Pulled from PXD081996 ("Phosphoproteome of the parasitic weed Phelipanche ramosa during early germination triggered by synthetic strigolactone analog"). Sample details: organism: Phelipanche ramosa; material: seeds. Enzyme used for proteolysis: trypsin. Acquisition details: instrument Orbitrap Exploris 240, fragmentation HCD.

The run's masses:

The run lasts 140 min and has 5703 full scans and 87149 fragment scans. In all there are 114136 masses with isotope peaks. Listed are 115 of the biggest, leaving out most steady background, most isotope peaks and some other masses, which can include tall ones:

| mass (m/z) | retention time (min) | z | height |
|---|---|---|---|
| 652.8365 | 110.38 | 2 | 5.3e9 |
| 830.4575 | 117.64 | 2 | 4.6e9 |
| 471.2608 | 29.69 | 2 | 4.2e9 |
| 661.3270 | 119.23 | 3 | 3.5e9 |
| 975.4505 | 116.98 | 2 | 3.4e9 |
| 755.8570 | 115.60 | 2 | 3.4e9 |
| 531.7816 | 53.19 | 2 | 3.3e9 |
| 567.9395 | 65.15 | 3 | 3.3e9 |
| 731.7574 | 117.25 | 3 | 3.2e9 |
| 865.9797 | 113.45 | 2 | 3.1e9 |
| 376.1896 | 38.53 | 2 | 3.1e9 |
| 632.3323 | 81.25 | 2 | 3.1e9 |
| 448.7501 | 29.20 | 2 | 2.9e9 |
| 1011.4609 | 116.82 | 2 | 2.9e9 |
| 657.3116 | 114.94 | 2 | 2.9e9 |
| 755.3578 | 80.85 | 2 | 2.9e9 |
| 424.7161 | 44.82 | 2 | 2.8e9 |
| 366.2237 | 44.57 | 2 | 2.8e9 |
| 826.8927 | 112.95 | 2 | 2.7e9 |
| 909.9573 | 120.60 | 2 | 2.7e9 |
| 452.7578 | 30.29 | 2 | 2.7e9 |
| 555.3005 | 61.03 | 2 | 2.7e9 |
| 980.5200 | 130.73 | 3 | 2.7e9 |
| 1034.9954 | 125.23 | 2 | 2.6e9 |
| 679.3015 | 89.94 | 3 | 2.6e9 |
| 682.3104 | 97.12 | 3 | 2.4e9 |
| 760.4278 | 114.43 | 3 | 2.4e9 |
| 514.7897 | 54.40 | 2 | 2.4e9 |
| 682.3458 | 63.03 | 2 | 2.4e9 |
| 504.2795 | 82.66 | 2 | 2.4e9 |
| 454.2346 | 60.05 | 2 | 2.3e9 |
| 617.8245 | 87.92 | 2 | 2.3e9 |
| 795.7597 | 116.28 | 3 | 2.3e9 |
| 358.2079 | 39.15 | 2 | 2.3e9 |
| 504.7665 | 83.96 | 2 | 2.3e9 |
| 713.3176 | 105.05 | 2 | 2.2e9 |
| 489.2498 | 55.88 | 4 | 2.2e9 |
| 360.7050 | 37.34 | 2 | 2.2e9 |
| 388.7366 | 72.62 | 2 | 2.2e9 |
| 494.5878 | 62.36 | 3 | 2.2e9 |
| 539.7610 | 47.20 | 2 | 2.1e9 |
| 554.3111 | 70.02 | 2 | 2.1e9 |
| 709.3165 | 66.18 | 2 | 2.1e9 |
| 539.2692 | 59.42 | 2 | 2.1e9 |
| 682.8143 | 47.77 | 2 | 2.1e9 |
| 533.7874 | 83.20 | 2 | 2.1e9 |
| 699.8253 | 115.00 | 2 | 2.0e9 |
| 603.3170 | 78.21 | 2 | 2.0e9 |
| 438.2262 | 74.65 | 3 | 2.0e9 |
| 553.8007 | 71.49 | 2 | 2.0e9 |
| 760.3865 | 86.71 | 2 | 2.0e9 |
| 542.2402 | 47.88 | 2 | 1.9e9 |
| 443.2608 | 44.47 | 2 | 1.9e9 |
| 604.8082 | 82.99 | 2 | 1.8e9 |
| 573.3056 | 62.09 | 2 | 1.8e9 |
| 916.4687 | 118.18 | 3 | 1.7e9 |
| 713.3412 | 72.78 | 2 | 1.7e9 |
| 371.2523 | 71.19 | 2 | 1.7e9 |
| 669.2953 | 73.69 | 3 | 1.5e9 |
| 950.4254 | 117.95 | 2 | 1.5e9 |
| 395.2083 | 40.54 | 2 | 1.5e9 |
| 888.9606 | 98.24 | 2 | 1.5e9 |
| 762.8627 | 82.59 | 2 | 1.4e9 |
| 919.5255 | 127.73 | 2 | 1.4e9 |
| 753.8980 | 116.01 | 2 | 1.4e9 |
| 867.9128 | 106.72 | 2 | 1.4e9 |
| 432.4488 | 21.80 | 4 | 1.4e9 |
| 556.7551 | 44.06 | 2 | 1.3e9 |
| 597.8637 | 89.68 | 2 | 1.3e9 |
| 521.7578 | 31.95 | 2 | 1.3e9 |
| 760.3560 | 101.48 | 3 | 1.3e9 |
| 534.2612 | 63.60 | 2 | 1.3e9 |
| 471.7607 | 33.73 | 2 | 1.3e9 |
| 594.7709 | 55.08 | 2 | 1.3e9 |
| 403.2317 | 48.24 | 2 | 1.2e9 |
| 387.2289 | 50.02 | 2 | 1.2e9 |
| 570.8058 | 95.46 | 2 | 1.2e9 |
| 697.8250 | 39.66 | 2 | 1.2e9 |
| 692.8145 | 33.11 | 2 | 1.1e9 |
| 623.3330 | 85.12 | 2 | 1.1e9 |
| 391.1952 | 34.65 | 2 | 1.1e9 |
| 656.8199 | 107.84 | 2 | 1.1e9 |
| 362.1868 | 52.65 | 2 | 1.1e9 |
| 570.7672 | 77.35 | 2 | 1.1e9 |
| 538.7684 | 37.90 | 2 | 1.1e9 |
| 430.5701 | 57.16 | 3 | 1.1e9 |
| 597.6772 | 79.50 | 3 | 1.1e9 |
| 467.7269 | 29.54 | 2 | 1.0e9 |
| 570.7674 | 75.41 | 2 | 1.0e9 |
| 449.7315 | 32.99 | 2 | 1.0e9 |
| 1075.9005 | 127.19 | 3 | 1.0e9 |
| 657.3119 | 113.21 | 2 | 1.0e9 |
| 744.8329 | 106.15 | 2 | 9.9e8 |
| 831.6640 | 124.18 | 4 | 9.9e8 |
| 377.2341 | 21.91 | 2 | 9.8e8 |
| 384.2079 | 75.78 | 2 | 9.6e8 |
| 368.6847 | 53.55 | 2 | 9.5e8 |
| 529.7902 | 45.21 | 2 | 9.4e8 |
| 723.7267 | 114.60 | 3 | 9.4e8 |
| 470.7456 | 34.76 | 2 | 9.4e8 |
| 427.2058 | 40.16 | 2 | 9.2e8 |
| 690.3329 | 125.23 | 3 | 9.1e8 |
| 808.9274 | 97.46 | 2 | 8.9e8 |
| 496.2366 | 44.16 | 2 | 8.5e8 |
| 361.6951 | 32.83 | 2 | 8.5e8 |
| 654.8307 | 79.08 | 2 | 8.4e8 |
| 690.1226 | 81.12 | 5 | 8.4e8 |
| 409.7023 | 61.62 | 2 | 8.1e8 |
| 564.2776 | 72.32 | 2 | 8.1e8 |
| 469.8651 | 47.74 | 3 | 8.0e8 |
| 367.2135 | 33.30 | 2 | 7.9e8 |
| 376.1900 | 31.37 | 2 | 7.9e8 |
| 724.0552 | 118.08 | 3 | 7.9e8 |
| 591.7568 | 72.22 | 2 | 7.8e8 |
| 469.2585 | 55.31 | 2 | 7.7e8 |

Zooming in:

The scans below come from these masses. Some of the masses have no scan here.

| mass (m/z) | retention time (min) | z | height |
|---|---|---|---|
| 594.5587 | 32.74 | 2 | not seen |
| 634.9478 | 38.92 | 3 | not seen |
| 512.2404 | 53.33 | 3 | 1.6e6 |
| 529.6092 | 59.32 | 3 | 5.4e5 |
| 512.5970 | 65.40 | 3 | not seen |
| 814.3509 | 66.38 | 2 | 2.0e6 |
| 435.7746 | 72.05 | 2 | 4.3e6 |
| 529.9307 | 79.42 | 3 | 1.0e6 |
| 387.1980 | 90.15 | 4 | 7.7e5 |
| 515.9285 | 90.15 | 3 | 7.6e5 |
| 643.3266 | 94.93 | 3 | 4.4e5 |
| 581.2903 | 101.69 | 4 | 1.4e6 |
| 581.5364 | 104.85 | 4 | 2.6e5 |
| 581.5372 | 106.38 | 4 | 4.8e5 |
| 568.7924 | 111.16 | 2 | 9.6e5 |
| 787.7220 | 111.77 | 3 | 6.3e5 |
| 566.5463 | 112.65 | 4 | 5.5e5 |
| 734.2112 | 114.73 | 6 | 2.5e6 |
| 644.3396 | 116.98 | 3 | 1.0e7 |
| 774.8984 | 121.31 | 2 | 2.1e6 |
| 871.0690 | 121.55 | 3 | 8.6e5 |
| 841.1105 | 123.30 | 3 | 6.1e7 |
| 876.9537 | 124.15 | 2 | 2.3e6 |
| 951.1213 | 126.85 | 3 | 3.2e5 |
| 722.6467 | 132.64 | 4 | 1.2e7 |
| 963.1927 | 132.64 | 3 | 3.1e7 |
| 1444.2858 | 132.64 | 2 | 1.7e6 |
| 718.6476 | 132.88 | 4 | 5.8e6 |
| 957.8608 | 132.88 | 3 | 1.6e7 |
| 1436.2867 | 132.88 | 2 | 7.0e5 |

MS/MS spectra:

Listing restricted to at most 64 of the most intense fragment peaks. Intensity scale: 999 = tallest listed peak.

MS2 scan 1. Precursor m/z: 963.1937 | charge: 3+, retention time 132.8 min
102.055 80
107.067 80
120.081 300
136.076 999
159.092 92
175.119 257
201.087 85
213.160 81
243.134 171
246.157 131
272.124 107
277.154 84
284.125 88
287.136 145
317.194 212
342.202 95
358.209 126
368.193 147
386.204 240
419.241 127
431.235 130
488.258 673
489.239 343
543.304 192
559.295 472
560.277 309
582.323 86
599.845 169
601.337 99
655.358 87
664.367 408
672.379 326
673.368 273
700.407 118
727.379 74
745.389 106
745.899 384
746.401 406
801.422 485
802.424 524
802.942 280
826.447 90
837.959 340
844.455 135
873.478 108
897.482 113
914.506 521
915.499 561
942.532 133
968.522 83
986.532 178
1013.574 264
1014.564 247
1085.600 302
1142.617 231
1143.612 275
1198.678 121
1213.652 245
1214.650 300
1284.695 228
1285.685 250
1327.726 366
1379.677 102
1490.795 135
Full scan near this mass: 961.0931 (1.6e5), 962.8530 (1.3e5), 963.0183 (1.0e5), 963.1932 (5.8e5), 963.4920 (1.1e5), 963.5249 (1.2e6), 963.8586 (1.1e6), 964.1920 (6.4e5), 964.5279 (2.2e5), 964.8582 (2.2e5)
Top hit: VGSGAPVYLAAVLEYLAAEVLELAGNAAR
Match confidence: highly likely
Peaks accounted for: 136.076 [immonium Y], 488.258 [y5], 915.499 [b10], 914.506 [y9], 801.422 [y8], 559.295 [y6], 1327.726 [b14], 672.379 [y7], 1085.600 [b12], 1214.650 [y12 iso1], 1143.612 [y11 iso1], 1013.574 [y10], 175.119 [y1], 1213.652 [y12], 1142.617 [y11], 1284.695 [y13], 317.194 [y3], 986.532 [b11], 243.134 [int(LE)], 1490.795 [b15], 844.455 [b9], 246.157 [y2], 431.235 [y4], 1198.678 [b13], 897.482 [b10-H2O], 272.124 [int(AAE)], 342.202 [int(VLE)], 826.447 [b9-H2O], 655.358 [y7-NH3], 201.087 [int(AE)], 277.154 [int(YL)], 968.522 [b11-H2O], 213.160 [int(VL)], 102.055 [immonium E]

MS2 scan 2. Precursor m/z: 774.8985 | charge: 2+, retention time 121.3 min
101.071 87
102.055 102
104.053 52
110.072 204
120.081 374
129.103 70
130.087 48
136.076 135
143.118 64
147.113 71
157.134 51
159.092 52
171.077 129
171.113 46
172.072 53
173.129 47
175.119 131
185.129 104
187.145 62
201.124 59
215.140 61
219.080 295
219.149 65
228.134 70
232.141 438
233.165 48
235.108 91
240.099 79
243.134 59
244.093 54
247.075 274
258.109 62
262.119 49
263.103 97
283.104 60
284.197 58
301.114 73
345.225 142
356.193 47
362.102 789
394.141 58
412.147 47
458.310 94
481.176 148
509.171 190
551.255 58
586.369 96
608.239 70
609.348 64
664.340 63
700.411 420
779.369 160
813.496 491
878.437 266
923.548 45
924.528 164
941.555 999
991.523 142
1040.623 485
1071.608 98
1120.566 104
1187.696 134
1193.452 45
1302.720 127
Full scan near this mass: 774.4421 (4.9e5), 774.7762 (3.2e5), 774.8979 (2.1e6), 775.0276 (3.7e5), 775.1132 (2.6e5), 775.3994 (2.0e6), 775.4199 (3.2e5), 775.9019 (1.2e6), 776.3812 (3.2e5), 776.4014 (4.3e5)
Top hit: DMDFVQLNQLIGR
Match confidence: almost certain
Peaks accounted for: 941.555 [y8], 362.102 [b3], 813.496 [y7], 1040.623 [y9], 232.141 [y2], 700.411 [y6], 120.081 [immonium F], 219.080 [a2], 247.075 [b2], 509.171 [b4], 924.528 [y8-NH3], 481.176 [a4], 345.225 [y3], 1187.696 [y10], 175.119 [y1], 1302.720 [y11], 263.103 [int(DF)], 586.369 [y5], 458.310 [y4], 235.108 [int(DF-CO)], 101.071 [immonium Q], 228.134 [int(VQ)], 608.239 [b5], 143.118 [int(IG-CO)], 394.141 [int(MDF)], 284.197 [int(LIG)], 104.053 [immonium M], 356.193 [int(QLN)], 171.113 [int(IG)]

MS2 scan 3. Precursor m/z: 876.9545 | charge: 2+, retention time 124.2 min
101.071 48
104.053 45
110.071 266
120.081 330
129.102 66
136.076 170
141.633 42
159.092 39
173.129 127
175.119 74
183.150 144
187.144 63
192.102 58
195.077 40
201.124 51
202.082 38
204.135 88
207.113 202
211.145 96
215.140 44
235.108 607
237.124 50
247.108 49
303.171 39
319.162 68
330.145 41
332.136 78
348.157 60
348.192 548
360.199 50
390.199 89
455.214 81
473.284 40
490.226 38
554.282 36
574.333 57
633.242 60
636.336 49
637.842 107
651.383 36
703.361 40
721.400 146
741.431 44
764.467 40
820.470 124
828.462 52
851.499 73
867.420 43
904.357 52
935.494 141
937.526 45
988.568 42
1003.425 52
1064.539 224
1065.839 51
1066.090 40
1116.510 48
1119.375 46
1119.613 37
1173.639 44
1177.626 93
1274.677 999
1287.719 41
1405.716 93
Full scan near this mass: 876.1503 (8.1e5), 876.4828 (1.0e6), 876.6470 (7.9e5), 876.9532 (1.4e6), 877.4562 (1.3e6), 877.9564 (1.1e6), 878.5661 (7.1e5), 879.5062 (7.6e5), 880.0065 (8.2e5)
Top hit: unknown

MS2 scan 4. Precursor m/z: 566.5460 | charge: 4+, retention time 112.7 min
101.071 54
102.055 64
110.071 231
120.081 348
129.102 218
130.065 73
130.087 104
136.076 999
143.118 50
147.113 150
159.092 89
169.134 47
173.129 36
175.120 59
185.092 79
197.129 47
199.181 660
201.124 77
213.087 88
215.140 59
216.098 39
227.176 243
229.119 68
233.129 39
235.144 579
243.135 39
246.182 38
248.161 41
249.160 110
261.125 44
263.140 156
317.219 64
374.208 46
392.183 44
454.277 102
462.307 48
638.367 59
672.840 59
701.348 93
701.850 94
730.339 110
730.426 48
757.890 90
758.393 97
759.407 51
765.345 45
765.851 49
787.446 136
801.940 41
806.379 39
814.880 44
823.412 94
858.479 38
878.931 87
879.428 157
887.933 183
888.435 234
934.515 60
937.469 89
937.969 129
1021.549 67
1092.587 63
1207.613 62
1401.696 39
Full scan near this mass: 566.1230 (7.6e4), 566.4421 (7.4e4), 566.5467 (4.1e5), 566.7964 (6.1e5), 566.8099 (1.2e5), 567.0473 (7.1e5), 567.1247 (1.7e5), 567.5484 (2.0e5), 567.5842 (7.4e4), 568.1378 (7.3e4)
Top hit: LVYIEMLGHDASFGYIHAVK
Match confidence: almost certain
Peaks accounted for: 136.076 [immonium Y], 235.144 [int(VY-CO)], 120.081 [immonium F], 888.435 [y16++ iso1], 110.071 [immonium H], 129.102 [y1-H2O], 887.933 [y16++], 879.428 [y16-NH3++], 263.140 [int(VY)], 147.113 [y1], 787.446 [y7], 130.087 [y1-NH3], 454.277 [y4], 758.393 [y14++ iso1], 823.412 [y15++], 701.850 [y13++ iso1], 701.348 [y13++], 757.890 [y14++], 878.931 [y16-H2O++], 1021.549 [y9], 317.219 [y3], 102.055 [immonium E], 1092.587 [y10], 1207.613 [y11], 934.515 [y8], 215.140 [int(IE-CO)], 672.840 [y12++], 730.426 [y6], 1401.696 [y13], 243.135 [int(IE)], 246.182 [y2]

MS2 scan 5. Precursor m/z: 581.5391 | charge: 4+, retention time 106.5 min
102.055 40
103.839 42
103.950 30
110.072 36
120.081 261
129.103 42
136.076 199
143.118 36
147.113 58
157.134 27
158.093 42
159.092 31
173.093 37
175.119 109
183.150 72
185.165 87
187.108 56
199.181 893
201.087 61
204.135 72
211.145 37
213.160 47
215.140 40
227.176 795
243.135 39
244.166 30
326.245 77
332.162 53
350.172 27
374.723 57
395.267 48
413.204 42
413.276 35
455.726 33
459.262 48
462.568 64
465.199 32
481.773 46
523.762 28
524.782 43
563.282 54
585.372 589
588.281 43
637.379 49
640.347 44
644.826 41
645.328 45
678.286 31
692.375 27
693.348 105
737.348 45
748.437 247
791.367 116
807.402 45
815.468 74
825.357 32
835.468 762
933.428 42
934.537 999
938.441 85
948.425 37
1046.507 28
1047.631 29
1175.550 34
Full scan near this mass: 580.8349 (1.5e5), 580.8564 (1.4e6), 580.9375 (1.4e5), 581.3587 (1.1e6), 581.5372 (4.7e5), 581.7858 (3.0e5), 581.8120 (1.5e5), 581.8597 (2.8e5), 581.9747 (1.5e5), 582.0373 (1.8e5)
Top hit: INDRYEFPLQ[Deamidated]LDLDRDDGK
Match confidence: about even
Close rivals: INDRYEFPIQ[Deamidated]LDLDRDDGK, about even
Leucine and isoleucine cannot be told apart here.
Fragments explained for the leading candidate: 120.081 [immonium F], 136.076 [immonium Y], 791.367 [b6], 693.348 [y12++], 938.441 [b7], 204.135 [y2], 462.568 [y12+++], 147.113 [y1], 187.108 [y2-NH3], 737.348 [y18+++], 645.328 [y11++ iso1], 588.281 [y10++], 933.428 [y8], 129.103 [y1-H2O], 644.826 [y11++], 102.055 [immonium E], 1175.550 [y10], 523.762 [y9++], 1046.507 [y9]

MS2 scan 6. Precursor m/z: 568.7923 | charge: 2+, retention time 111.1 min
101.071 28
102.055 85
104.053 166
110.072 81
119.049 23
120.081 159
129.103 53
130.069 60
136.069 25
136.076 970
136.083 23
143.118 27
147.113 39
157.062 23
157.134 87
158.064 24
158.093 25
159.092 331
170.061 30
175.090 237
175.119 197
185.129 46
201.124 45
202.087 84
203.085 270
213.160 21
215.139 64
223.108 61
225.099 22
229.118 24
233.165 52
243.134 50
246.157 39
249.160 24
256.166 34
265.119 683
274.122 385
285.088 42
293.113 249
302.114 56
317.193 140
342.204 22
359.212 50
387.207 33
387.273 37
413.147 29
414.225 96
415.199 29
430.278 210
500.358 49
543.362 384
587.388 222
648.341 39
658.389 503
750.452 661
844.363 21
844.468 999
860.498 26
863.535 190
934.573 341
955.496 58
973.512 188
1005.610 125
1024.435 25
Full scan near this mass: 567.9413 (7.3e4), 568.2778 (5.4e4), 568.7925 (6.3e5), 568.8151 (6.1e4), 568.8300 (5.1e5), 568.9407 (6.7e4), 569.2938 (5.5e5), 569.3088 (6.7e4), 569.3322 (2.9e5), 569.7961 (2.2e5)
Top hit: no confident match

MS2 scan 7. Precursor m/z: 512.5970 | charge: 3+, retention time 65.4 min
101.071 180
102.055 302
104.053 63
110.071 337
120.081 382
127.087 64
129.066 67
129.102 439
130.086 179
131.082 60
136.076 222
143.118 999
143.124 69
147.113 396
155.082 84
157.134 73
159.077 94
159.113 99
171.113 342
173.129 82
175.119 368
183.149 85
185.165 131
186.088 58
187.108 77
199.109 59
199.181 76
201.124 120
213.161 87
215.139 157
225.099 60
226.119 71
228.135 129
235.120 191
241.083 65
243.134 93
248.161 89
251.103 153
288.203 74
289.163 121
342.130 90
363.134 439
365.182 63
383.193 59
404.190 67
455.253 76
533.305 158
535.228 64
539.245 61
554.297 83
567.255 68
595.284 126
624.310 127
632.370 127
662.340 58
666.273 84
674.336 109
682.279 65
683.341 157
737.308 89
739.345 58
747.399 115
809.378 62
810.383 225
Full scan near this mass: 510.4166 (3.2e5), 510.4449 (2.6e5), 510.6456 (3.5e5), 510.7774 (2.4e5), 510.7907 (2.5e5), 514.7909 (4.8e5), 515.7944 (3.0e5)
Top hit: unidentified

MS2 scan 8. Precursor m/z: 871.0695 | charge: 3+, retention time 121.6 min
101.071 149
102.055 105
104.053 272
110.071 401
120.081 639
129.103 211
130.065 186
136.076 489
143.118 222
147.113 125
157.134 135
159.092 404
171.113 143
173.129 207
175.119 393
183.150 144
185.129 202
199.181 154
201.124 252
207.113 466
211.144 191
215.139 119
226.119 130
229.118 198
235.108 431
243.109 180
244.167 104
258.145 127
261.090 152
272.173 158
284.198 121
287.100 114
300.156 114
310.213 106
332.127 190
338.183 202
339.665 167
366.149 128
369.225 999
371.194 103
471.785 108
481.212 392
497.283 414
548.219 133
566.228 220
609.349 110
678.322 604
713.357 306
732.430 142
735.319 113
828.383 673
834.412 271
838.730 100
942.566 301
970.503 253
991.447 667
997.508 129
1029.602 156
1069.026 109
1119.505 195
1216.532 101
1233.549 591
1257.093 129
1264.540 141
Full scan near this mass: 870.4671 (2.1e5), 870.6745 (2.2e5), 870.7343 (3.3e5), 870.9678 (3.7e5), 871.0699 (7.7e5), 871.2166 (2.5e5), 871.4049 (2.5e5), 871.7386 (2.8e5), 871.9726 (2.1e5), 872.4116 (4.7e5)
Top hit: SFMEAIDAIDNGINQYDTDQPPR as its M+1 isotope
Match confidence: highly likely
Peaks accounted for: 369.225 [y3], 828.383 [y7], 991.447 [y8], 120.081 [immonium F], 1233.549 [y10], 136.076 [immonium Y], 207.113 [a2], 235.108 [b2], 497.283 [y4], 175.119 [y1], 713.357 [y6], 104.053 [immonium M], 201.124 [int(ID-CO)], 143.118 [int(GI-CO)], 566.228 [b5], 185.129 [int(AI)], 229.118 [int(ID)], 1119.505 [y9], 332.127 [int(MEA)], 243.109 [int(NQ)], 272.173 [y2], 261.090 [int(ME)], 101.071 [immonium Q], 171.113 [int(GI)], 1264.540 [b12], 157.134 [int(AI-CO)], 548.219 [b5-H2O], 226.119 [int(QP)], 366.149 [b3], 287.100 [int(DNG)], 300.156 [int(AID)], 102.055 [immonium E], 371.194 [int(AIDA)], 1216.532 [y10-NH3]

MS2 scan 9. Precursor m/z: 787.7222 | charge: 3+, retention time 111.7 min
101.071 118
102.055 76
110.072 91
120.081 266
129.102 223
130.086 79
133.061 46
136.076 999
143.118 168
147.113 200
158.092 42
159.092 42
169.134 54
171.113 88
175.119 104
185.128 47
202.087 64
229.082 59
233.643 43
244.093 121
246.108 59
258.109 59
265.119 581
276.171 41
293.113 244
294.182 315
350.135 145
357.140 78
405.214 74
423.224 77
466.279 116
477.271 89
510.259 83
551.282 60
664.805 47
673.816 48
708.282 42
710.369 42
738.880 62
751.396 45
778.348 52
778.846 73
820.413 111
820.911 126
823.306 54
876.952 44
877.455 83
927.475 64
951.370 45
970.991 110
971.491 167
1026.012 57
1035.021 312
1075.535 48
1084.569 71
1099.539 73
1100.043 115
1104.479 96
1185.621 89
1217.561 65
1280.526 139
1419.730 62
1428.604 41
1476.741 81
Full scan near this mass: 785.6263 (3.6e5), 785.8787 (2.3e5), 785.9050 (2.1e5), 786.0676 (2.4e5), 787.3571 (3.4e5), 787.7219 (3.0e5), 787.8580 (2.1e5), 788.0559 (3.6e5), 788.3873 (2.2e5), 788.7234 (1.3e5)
Top hit: YEGASTLYGPHTLSGYIQEFK
Match confidence: almost certain
Peaks accounted for: 136.076 [immonium Y], 265.119 [a2], 294.182 [y2], 1035.021 [y19++], 120.081 [immonium F], 293.113 [b2], 129.102 [y1-H2O], 147.113 [y1], 971.491 [y8], 350.135 [b3], 820.911 [y14++ iso1], 101.071 [immonium Q], 1100.043 [y20++ iso1], 820.413 [y14++], 970.991 [y17++], 110.072 [immonium H], 1185.621 [y10], 877.455 [y15++ iso1], 1476.741 [y13], 130.086 [y1-NH3], 423.224 [y3], 102.055 [immonium E], 405.214 [y3-H2O], 1099.539 [y20++], 1084.569 [y9], 927.475 [y16++], 1419.730 [y12], 738.880 [y13++], 551.282 [y4], 258.109 [int(QE)], 1026.012 [y19-H2O++], 876.952 [y15++], 710.369 [y12++], 276.171 [y2-H2O]

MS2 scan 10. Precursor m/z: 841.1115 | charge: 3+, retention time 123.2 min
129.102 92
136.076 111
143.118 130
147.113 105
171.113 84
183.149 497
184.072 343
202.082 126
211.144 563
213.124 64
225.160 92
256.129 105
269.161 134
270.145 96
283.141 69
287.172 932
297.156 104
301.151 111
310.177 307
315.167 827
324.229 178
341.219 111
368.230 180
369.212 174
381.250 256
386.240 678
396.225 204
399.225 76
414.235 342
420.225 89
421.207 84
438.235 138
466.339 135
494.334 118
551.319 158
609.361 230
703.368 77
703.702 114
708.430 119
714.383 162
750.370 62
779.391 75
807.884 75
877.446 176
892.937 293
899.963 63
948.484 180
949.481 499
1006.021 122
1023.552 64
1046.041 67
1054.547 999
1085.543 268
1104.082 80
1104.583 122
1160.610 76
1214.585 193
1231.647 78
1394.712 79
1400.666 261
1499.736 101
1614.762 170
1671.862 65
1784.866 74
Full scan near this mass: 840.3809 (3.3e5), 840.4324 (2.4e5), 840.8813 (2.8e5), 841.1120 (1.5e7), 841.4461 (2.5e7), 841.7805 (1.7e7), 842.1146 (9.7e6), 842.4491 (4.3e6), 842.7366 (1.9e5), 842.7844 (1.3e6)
Top hit: not identified

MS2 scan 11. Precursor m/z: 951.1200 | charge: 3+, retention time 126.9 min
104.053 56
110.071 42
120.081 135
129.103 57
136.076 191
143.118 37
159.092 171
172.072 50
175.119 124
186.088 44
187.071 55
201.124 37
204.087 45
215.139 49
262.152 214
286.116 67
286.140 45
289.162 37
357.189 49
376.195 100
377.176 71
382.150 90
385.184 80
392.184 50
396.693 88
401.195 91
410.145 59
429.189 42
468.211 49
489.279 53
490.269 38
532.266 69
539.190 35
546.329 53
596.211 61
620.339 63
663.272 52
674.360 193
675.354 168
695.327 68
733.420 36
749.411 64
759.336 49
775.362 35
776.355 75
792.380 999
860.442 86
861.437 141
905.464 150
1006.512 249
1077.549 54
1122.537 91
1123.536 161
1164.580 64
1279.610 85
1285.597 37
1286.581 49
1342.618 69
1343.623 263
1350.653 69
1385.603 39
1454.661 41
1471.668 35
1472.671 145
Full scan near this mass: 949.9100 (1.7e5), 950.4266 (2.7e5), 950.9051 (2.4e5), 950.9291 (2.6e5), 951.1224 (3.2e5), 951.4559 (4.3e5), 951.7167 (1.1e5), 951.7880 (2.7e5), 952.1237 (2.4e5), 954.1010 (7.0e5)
Top hit: GNNVDYLSM[Oxidation]YLDVAESANLPYGWSR as its M+1 isotope
Match confidence: highly likely
Peaks accounted for: 262.152 [y2], 136.076 [immonium Y], 159.092 [immonium W], 861.437 [y7-NH3], 175.119 [y1], 860.442 [y7-H2O], 1279.610 [y11], 385.184 [b4], 776.355 [b7], 532.266 [y9++], 1350.653 [y12], 286.116 [b3], 104.053 [immonium M], 663.272 [b6], 172.072 [b2], 392.184 [int(DYL)], 357.189 [a4], 1286.581 [b11], 759.336 [b7-NH3], 286.140 [int(DVA)]

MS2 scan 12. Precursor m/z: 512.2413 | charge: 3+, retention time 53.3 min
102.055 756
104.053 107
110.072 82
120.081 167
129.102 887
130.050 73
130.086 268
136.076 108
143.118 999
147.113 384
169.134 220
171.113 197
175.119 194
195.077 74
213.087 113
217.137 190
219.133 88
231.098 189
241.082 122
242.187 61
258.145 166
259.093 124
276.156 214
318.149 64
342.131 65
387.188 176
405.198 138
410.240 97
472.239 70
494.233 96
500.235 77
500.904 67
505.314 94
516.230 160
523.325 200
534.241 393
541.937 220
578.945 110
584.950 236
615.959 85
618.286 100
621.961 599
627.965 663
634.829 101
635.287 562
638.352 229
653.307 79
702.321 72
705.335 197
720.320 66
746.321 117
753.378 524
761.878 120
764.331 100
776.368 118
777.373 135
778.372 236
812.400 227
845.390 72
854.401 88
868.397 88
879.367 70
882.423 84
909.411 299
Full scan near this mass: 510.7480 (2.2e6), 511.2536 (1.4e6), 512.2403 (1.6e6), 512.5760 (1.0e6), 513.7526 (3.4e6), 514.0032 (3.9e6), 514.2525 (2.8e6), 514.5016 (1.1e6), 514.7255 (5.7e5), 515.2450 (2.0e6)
Top hit: unidentified

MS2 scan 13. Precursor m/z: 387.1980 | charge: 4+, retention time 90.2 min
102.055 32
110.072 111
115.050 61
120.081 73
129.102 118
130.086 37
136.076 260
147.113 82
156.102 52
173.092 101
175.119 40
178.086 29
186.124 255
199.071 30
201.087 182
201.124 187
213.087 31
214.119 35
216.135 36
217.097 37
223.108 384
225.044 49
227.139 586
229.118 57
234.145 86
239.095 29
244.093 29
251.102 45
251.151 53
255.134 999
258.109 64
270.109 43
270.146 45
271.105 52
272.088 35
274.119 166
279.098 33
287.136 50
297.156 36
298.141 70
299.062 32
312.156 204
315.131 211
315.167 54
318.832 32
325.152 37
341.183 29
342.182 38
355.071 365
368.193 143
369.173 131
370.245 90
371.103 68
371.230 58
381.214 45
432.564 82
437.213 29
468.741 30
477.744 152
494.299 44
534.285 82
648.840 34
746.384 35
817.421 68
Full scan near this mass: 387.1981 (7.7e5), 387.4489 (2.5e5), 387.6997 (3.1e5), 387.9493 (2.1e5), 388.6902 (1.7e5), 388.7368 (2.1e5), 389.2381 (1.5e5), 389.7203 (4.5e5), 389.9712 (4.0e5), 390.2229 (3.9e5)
Top hit: SYDLLHADHLFSK
Match confidence: almost certain
Peaks accounted for: 223.108 [a2], 136.076 [immonium Y], 477.744 [y8++], 129.102 [y1-H2O], 110.072 [immonium H], 234.145 [y2], 432.564 [y11+++], 534.285 [y9++], 147.113 [y1], 120.081 [immonium F], 817.421 [y7], 251.102 [b2], 381.214 [y3], 494.299 [y4], 130.086 [y1-NH3], 216.135 [y2-H2O], 746.384 [y6], 318.832 [y8+++], 468.741 [y8-H2O++], 437.213 [int(LHAD)]

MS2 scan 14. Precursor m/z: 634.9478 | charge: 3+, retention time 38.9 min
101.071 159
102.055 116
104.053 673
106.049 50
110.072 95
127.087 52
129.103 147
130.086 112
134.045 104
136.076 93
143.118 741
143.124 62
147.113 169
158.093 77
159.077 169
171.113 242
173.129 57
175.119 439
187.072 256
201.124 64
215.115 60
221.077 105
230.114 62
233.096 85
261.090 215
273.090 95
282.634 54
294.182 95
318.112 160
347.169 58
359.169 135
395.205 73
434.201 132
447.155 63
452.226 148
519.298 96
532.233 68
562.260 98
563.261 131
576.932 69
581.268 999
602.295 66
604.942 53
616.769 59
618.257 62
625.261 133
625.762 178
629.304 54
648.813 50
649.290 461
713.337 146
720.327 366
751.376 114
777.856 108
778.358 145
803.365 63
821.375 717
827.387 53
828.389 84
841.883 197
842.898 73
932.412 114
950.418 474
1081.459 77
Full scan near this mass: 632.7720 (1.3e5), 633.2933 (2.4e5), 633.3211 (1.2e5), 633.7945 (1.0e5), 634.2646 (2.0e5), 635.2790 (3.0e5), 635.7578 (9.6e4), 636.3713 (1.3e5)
Top hit: DN[Deamidated]LYKDAMETASQSGDR as its M+1 isotope
Match confidence: highly likely
Peaks accounted for: 821.375 [b7], 104.053 [immonium M], 950.418 [y9], 649.290 [y6], 175.119 [y1], 720.327 [y7], 187.072 [int(DA)], 261.090 [int(ME)], 625.762 [y12-NH3++], 159.077 [int(AS)], 318.112 [int(DAM)], 101.071 [immonium Q], 625.261 [y12-H2O++], 434.201 [y4], 563.261 [y5 iso1], 102.055 [immonium E], 932.412 [y9-H2O], 562.260 [y5], 136.076 [immonium Y], 233.096 [int(ME-CO)], 1081.459 [b9], 158.093 [y1-NH3], 532.233 [b9-H2O++], 803.365 [b7-H2O], 447.155 [int(DAME)], 618.257 [b11-H2O++], 347.169 [y3], 827.387 [y15-H2O++]

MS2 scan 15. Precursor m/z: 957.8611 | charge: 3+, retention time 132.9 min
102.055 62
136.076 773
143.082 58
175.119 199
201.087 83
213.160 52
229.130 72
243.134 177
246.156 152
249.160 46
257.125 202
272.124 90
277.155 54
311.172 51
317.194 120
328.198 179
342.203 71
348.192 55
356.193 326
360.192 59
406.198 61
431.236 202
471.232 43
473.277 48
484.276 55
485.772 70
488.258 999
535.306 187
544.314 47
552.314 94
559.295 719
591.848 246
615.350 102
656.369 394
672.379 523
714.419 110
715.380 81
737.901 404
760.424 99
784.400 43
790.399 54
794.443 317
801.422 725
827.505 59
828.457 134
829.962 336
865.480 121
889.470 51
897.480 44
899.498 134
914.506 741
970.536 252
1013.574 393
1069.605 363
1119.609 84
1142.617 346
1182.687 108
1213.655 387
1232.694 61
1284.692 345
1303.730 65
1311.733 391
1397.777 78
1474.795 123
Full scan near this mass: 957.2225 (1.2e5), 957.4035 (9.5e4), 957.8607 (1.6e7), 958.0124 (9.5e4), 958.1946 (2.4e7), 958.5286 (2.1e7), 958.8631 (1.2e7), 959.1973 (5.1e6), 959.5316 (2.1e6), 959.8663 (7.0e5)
Top hit: VGAGAPVYLAAVLEYLAAEVLELAGNAAR
Match confidence: almost certain
Peaks accounted for: 488.258 [y5], 136.076 [immonium Y], 914.506 [y9], 801.422 [y8], 559.295 [y6], 672.379 [y7], 1013.574 [y10], 1311.733 [b14], 1213.655 [y12], 1069.605 [b12], 1142.617 [y11], 1284.692 [y13], 356.193 [b5], 970.536 [b11], 257.125 [int(NAA)], 431.236 [y4], 175.119 [y1], 328.198 [a5], 243.134 [int(LE)], 246.156 [y2], 899.498 [b10], 828.457 [b9], 1474.795 [b15], 317.194 [y3], 1182.687 [b13], 615.350 [int(PVYLAA)], 552.314 [b7], 272.124 [int(AAE)], 201.087 [int(AE)], 715.380 [b8], 1397.777 [y14], 229.130 [y2-NH3], 342.203 [int(VLE)], 102.055 [immonium E], 406.198 [int(LEY)], 360.192 [int(PVY)], 143.082 [int(AA)], 348.192 [int(YLA)], 277.155 [int(YL)], 213.160 [int(VL)], 473.277 [int(PVYL)], 544.314 [int(PVYLA)], 249.160 [int(YL-CO)], 897.480 [y9-NH3], 784.400 [y8-NH3], 471.232 [y5-NH3]

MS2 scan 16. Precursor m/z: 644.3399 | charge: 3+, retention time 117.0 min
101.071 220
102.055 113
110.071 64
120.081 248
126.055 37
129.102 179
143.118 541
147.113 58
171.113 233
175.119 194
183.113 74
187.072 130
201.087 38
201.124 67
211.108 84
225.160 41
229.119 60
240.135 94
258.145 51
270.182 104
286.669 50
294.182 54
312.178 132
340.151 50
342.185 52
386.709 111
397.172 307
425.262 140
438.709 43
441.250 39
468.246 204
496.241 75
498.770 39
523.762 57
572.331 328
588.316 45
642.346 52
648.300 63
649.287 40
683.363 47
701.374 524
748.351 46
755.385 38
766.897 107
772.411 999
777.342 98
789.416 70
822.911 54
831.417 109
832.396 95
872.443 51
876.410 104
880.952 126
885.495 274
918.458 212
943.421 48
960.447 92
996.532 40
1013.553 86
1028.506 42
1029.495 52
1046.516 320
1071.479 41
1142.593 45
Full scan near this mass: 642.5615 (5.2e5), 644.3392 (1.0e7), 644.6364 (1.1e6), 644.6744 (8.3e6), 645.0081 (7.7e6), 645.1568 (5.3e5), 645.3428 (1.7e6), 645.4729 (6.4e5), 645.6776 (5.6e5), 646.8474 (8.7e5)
Top hit: GLVEKDFEQIAEFLHR
Match confidence: almost certain
Peaks accounted for: 772.411 [y6], 143.118 [a2], 701.374 [y5], 572.331 [y4], 1046.516 [b9], 885.495 [y7], 120.081 [immonium F], 171.113 [b2], 101.071 [immonium Q], 918.458 [b8], 175.119 [y1], 425.262 [y3], 312.178 [y2], 880.952 [y14++], 102.055 [immonium E], 386.709 [y6++], 831.417 [y13++], 766.897 [y12++], 270.182 [b3], 240.135 [int(EK-H2O)], 1013.553 [y8], 211.108 [int(VE-H2O)], 789.416 [b7], 201.124 [int(VE-CO)], 110.071 [immonium H], 229.119 [int(VE)], 523.762 [b9++], 822.911 [y13-NH3++], 1029.495 [b9-NH3], 342.185 [y5-H2O++], 642.346 [b6], 258.145 [int(EK)], 872.443 [y14-NH3++], 286.669 [y4++], 683.363 [y5-H2O], 1142.593 [y9], 1028.506 [b9-H2O], 996.532 [y8-NH3], 498.770 [y8-NH3++], 755.385 [y6-NH3], 201.087 [int(AE)]

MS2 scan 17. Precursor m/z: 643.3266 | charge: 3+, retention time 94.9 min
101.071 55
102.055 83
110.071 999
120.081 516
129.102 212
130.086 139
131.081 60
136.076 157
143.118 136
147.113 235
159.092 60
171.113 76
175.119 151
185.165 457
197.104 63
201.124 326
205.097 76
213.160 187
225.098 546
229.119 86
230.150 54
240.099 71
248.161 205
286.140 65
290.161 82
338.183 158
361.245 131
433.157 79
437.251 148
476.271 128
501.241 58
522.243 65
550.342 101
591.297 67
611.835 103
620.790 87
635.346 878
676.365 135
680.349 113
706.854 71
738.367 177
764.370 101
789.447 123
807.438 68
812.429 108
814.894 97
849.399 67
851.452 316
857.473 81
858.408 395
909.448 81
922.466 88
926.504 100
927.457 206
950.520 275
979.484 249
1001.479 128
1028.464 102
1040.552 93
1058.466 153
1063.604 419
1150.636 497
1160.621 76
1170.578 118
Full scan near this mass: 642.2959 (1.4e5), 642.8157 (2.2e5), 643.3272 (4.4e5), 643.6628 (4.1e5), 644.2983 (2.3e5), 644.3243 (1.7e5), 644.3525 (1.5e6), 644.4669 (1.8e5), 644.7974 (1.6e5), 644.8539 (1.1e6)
Top hit: ALTTEEIDQ[Deamidated]HLTAISER
Match confidence: more likely than not
Peaks accounted for: 110.071 [immonium H], 175.119 [y1], 676.365 [y6], 789.447 [y7], 1170.578 [y10], 926.504 [y8], 102.055 [immonium E], 706.854 [y12++]

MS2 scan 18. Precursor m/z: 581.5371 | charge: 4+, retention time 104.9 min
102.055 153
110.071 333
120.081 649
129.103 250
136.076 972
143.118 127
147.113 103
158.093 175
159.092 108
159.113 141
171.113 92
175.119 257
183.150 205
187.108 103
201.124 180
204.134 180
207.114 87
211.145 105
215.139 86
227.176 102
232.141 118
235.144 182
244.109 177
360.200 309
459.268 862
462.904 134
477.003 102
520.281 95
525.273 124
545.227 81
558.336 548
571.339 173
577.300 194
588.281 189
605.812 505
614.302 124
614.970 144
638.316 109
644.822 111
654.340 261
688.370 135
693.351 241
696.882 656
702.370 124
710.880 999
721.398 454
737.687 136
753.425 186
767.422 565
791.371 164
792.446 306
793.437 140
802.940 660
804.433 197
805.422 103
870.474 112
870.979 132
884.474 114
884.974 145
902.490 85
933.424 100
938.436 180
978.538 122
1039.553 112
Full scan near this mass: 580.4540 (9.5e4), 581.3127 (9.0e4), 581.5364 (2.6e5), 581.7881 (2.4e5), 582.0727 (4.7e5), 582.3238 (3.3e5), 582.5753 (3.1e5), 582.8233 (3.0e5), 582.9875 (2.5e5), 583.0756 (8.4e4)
Top hit: INDRYEFPLQ[Deamidated]LDLDRDDGK
Match confidence: about even
Close rivals: INDRYEFPIQ[Deamidated]LDLDRDDGK, about even
Leucine and isoleucine cannot be told apart here.
Fragments explained for the leading candidate: 136.076 [immonium Y], 120.081 [immonium F], 129.103 [y1-H2O], 693.351 [y12++], 588.281 [y10++], 204.134 [y2], 938.436 [b7], 791.371 [b6], 102.055 [immonium E], 644.822 [y11++], 187.108 [y2-NH3], 147.113 [y1], 933.424 [y8]

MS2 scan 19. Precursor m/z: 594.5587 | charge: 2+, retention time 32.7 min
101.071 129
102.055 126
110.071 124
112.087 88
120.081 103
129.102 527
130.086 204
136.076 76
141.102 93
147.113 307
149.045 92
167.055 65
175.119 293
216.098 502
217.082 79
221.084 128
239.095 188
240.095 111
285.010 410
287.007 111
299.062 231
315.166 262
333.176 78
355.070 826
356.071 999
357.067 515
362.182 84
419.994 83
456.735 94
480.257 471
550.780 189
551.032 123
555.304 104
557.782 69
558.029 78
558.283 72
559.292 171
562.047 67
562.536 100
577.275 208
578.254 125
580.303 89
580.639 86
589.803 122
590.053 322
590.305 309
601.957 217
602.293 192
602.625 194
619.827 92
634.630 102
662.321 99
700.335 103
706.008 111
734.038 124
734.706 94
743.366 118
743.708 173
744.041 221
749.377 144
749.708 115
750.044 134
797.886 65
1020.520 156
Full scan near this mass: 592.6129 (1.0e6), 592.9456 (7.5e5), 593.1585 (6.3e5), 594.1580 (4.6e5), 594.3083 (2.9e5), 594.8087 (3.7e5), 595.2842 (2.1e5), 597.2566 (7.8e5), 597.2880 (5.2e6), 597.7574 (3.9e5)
Top hit: not identified

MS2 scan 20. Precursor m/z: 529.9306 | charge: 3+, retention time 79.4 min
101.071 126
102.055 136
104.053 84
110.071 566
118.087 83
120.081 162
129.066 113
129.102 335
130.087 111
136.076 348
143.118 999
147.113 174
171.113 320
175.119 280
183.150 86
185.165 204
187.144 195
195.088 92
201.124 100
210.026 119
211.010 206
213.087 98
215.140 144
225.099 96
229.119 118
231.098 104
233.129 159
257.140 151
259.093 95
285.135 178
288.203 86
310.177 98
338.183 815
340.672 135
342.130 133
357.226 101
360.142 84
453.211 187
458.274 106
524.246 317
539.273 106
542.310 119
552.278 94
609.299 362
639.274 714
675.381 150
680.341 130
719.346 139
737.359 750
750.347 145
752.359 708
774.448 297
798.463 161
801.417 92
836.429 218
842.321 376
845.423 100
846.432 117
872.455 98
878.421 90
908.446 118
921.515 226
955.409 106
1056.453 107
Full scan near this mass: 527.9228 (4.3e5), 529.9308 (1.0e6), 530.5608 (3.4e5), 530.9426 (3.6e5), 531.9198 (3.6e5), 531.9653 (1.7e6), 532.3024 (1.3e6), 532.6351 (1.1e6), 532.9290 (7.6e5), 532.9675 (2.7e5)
Top hit: HSIDVGAGVIDADYR
Match confidence: almost certain
Peaks accounted for: 338.183 [b3], 737.359 [b8], 639.274 [y5], 752.359 [y6], 110.071 [immonium H], 609.299 [b6], 136.076 [immonium Y], 524.246 [y4], 175.119 [y1], 836.429 [b9], 453.211 [b4], 719.346 [b8-H2O], 340.672 [b7++], 680.341 [b7], 101.071 [int(GA-CO)], 229.119 [int(ID)], 908.446 [y8], 129.066 [int(GA)], 201.124 [int(SI)], 225.099 [b2], 552.278 [b5]

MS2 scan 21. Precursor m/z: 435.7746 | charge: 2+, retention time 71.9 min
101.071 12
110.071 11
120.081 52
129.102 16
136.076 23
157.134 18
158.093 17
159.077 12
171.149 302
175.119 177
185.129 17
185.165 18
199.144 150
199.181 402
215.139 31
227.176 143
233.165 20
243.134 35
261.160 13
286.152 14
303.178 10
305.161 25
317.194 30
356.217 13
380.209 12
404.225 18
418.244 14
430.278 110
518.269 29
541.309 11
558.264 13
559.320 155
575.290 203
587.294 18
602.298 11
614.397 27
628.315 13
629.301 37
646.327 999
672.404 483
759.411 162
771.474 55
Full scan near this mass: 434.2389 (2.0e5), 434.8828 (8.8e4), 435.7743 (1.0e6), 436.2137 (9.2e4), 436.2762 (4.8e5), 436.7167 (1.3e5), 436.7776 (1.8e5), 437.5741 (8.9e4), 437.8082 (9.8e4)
Top hit: VVLELAAR
Match confidence: almost certain
Peaks accounted for: 672.404 [y6], 171.149 [a2], 175.119 [y1], 559.320 [y5], 199.144 [b2], 430.278 [y4], 771.474 [y7], 317.194 [y3], 158.093 [y1-NH3], 356.217 [int(LEL)], 541.309 [y5-H2O]

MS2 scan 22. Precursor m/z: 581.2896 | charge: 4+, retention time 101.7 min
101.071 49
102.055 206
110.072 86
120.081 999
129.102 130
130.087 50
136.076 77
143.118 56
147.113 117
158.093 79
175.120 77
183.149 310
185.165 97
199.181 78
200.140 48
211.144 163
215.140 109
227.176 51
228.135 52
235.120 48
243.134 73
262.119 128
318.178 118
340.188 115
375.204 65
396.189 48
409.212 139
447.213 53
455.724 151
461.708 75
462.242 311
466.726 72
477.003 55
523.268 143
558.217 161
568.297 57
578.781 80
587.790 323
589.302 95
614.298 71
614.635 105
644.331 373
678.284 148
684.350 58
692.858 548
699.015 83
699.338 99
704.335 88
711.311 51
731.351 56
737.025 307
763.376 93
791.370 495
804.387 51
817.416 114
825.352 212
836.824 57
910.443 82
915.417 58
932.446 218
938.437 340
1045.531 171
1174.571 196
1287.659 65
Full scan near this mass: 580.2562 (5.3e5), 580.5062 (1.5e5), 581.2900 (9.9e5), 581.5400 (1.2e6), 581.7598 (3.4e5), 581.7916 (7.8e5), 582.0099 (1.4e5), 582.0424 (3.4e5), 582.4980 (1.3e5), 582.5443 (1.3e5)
Top hit: INDRYEFPLQLDLDRDDGK
Match confidence: about even
Close rivals: INDRYEFPIQLDLDRDDGK, about even
Leucine and isoleucine cannot be told apart here.
Fragments explained for the leading candidate: 120.081 [immonium F], 692.858 [y12++], 791.370 [b6], 644.331 [y11++], 938.437 [b7], 587.790 [y10++], 462.242 [y12+++], 183.149 [int(PL-CO)], 737.025 [y18+++], 102.055 [immonium E], 1174.571 [y10], 211.144 [int(PL)], 129.102 [y1-H2O], 147.113 [y1], 763.376 [a6], 699.015 [y17+++], 910.443 [a7], 578.781 [y10-H2O++], 136.076 [immonium Y], 1287.659 [y11], 684.350 [y12-NH3++], 915.417 [y8-H2O], 228.135 [b2], 130.087 [y1-NH3], 101.071 [immonium Q], 396.189 [b6++], 200.140 [a2]

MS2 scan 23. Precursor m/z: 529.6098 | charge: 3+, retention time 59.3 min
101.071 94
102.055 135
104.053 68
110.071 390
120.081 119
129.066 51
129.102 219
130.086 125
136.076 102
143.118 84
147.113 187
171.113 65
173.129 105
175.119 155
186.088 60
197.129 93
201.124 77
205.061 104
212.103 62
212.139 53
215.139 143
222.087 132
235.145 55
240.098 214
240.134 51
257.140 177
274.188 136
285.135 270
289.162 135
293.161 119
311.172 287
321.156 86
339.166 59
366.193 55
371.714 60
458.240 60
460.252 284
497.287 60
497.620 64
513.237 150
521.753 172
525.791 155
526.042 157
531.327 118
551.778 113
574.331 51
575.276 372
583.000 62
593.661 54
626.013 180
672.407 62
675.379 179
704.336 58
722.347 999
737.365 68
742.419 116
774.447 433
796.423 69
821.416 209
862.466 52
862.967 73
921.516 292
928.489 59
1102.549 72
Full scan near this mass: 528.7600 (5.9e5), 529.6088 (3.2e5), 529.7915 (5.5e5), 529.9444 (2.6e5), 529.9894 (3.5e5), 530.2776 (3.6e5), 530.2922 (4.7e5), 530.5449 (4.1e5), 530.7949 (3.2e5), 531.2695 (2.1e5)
Top hit: LSGNISGTDPLKDNR
Match confidence: highly likely
Peaks accounted for: 175.119 [y1], 289.162 [y2], 742.419 [y6], 551.778 [y10++], 173.129 [a2], 201.124 [b2], 1102.549 [y10], 737.365 [y14++], 371.714 [y6++], 240.134 [b3-H2O]

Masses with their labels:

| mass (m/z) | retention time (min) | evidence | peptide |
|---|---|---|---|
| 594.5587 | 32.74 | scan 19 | no label |
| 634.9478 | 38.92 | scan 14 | DN[Deamidated]LYKDAMETASQSGDR as its M+1 isotope |
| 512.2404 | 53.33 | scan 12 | no label |
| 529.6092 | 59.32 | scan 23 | LSGNISGTDPLKDNR |
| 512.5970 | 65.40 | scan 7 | no label |
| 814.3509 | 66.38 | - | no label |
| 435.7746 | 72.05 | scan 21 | VVLELAAR |
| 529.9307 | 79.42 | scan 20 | HSIDVGAGVIDADYR |
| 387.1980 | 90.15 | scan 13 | SYDLLHADHLFSK |
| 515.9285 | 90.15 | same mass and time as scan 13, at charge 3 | SYDLLHADHLFSK |
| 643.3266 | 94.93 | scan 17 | ALTTEEIDQ[Deamidated]HLTAISER (uncertain) |
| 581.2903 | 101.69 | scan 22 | INDRYEFPLQLDLDRDDGK (I or L uncertain) |
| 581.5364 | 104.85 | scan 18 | INDRYEFPLQ[Deamidated]LDLDRDDGK (I or L uncertain) |
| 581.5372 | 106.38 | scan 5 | INDRYEFPLQ[Deamidated]LDLDRDDGK (I or L uncertain) |
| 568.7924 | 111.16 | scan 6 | no label |
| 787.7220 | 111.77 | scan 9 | YEGASTLYGPHTLSGYIQEFK |
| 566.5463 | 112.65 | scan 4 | LVYIEMLGHDASFGYIHAVK |
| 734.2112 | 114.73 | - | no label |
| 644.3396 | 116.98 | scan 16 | GLVEKDFEQIAEFLHR |
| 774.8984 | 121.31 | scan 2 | DMDFVQLNQLIGR |
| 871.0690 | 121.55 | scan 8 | SFMEAIDAIDNGINQYDTDQPPR as its M+1 isotope |
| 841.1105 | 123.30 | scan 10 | no label |
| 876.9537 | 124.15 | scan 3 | no label |
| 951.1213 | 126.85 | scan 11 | GNNVDYLSM[Oxidation]YLDVAESANLPYGWSR as its M+1 isotope |
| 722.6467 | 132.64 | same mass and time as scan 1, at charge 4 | VGSGAPVYLAAVLEYLAAEVLELAGNAAR |
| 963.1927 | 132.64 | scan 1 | VGSGAPVYLAAVLEYLAAEVLELAGNAAR |
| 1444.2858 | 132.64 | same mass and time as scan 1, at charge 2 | VGSGAPVYLAAVLEYLAAEVLELAGNAAR |
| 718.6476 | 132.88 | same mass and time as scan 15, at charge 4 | VGAGAPVYLAAVLEYLAAEVLELAGNAAR |
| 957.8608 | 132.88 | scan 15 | VGAGAPVYLAAVLEYLAAEVLELAGNAAR |
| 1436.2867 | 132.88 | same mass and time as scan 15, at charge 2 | VGAGAPVYLAAVLEYLAAEVLELAGNAAR |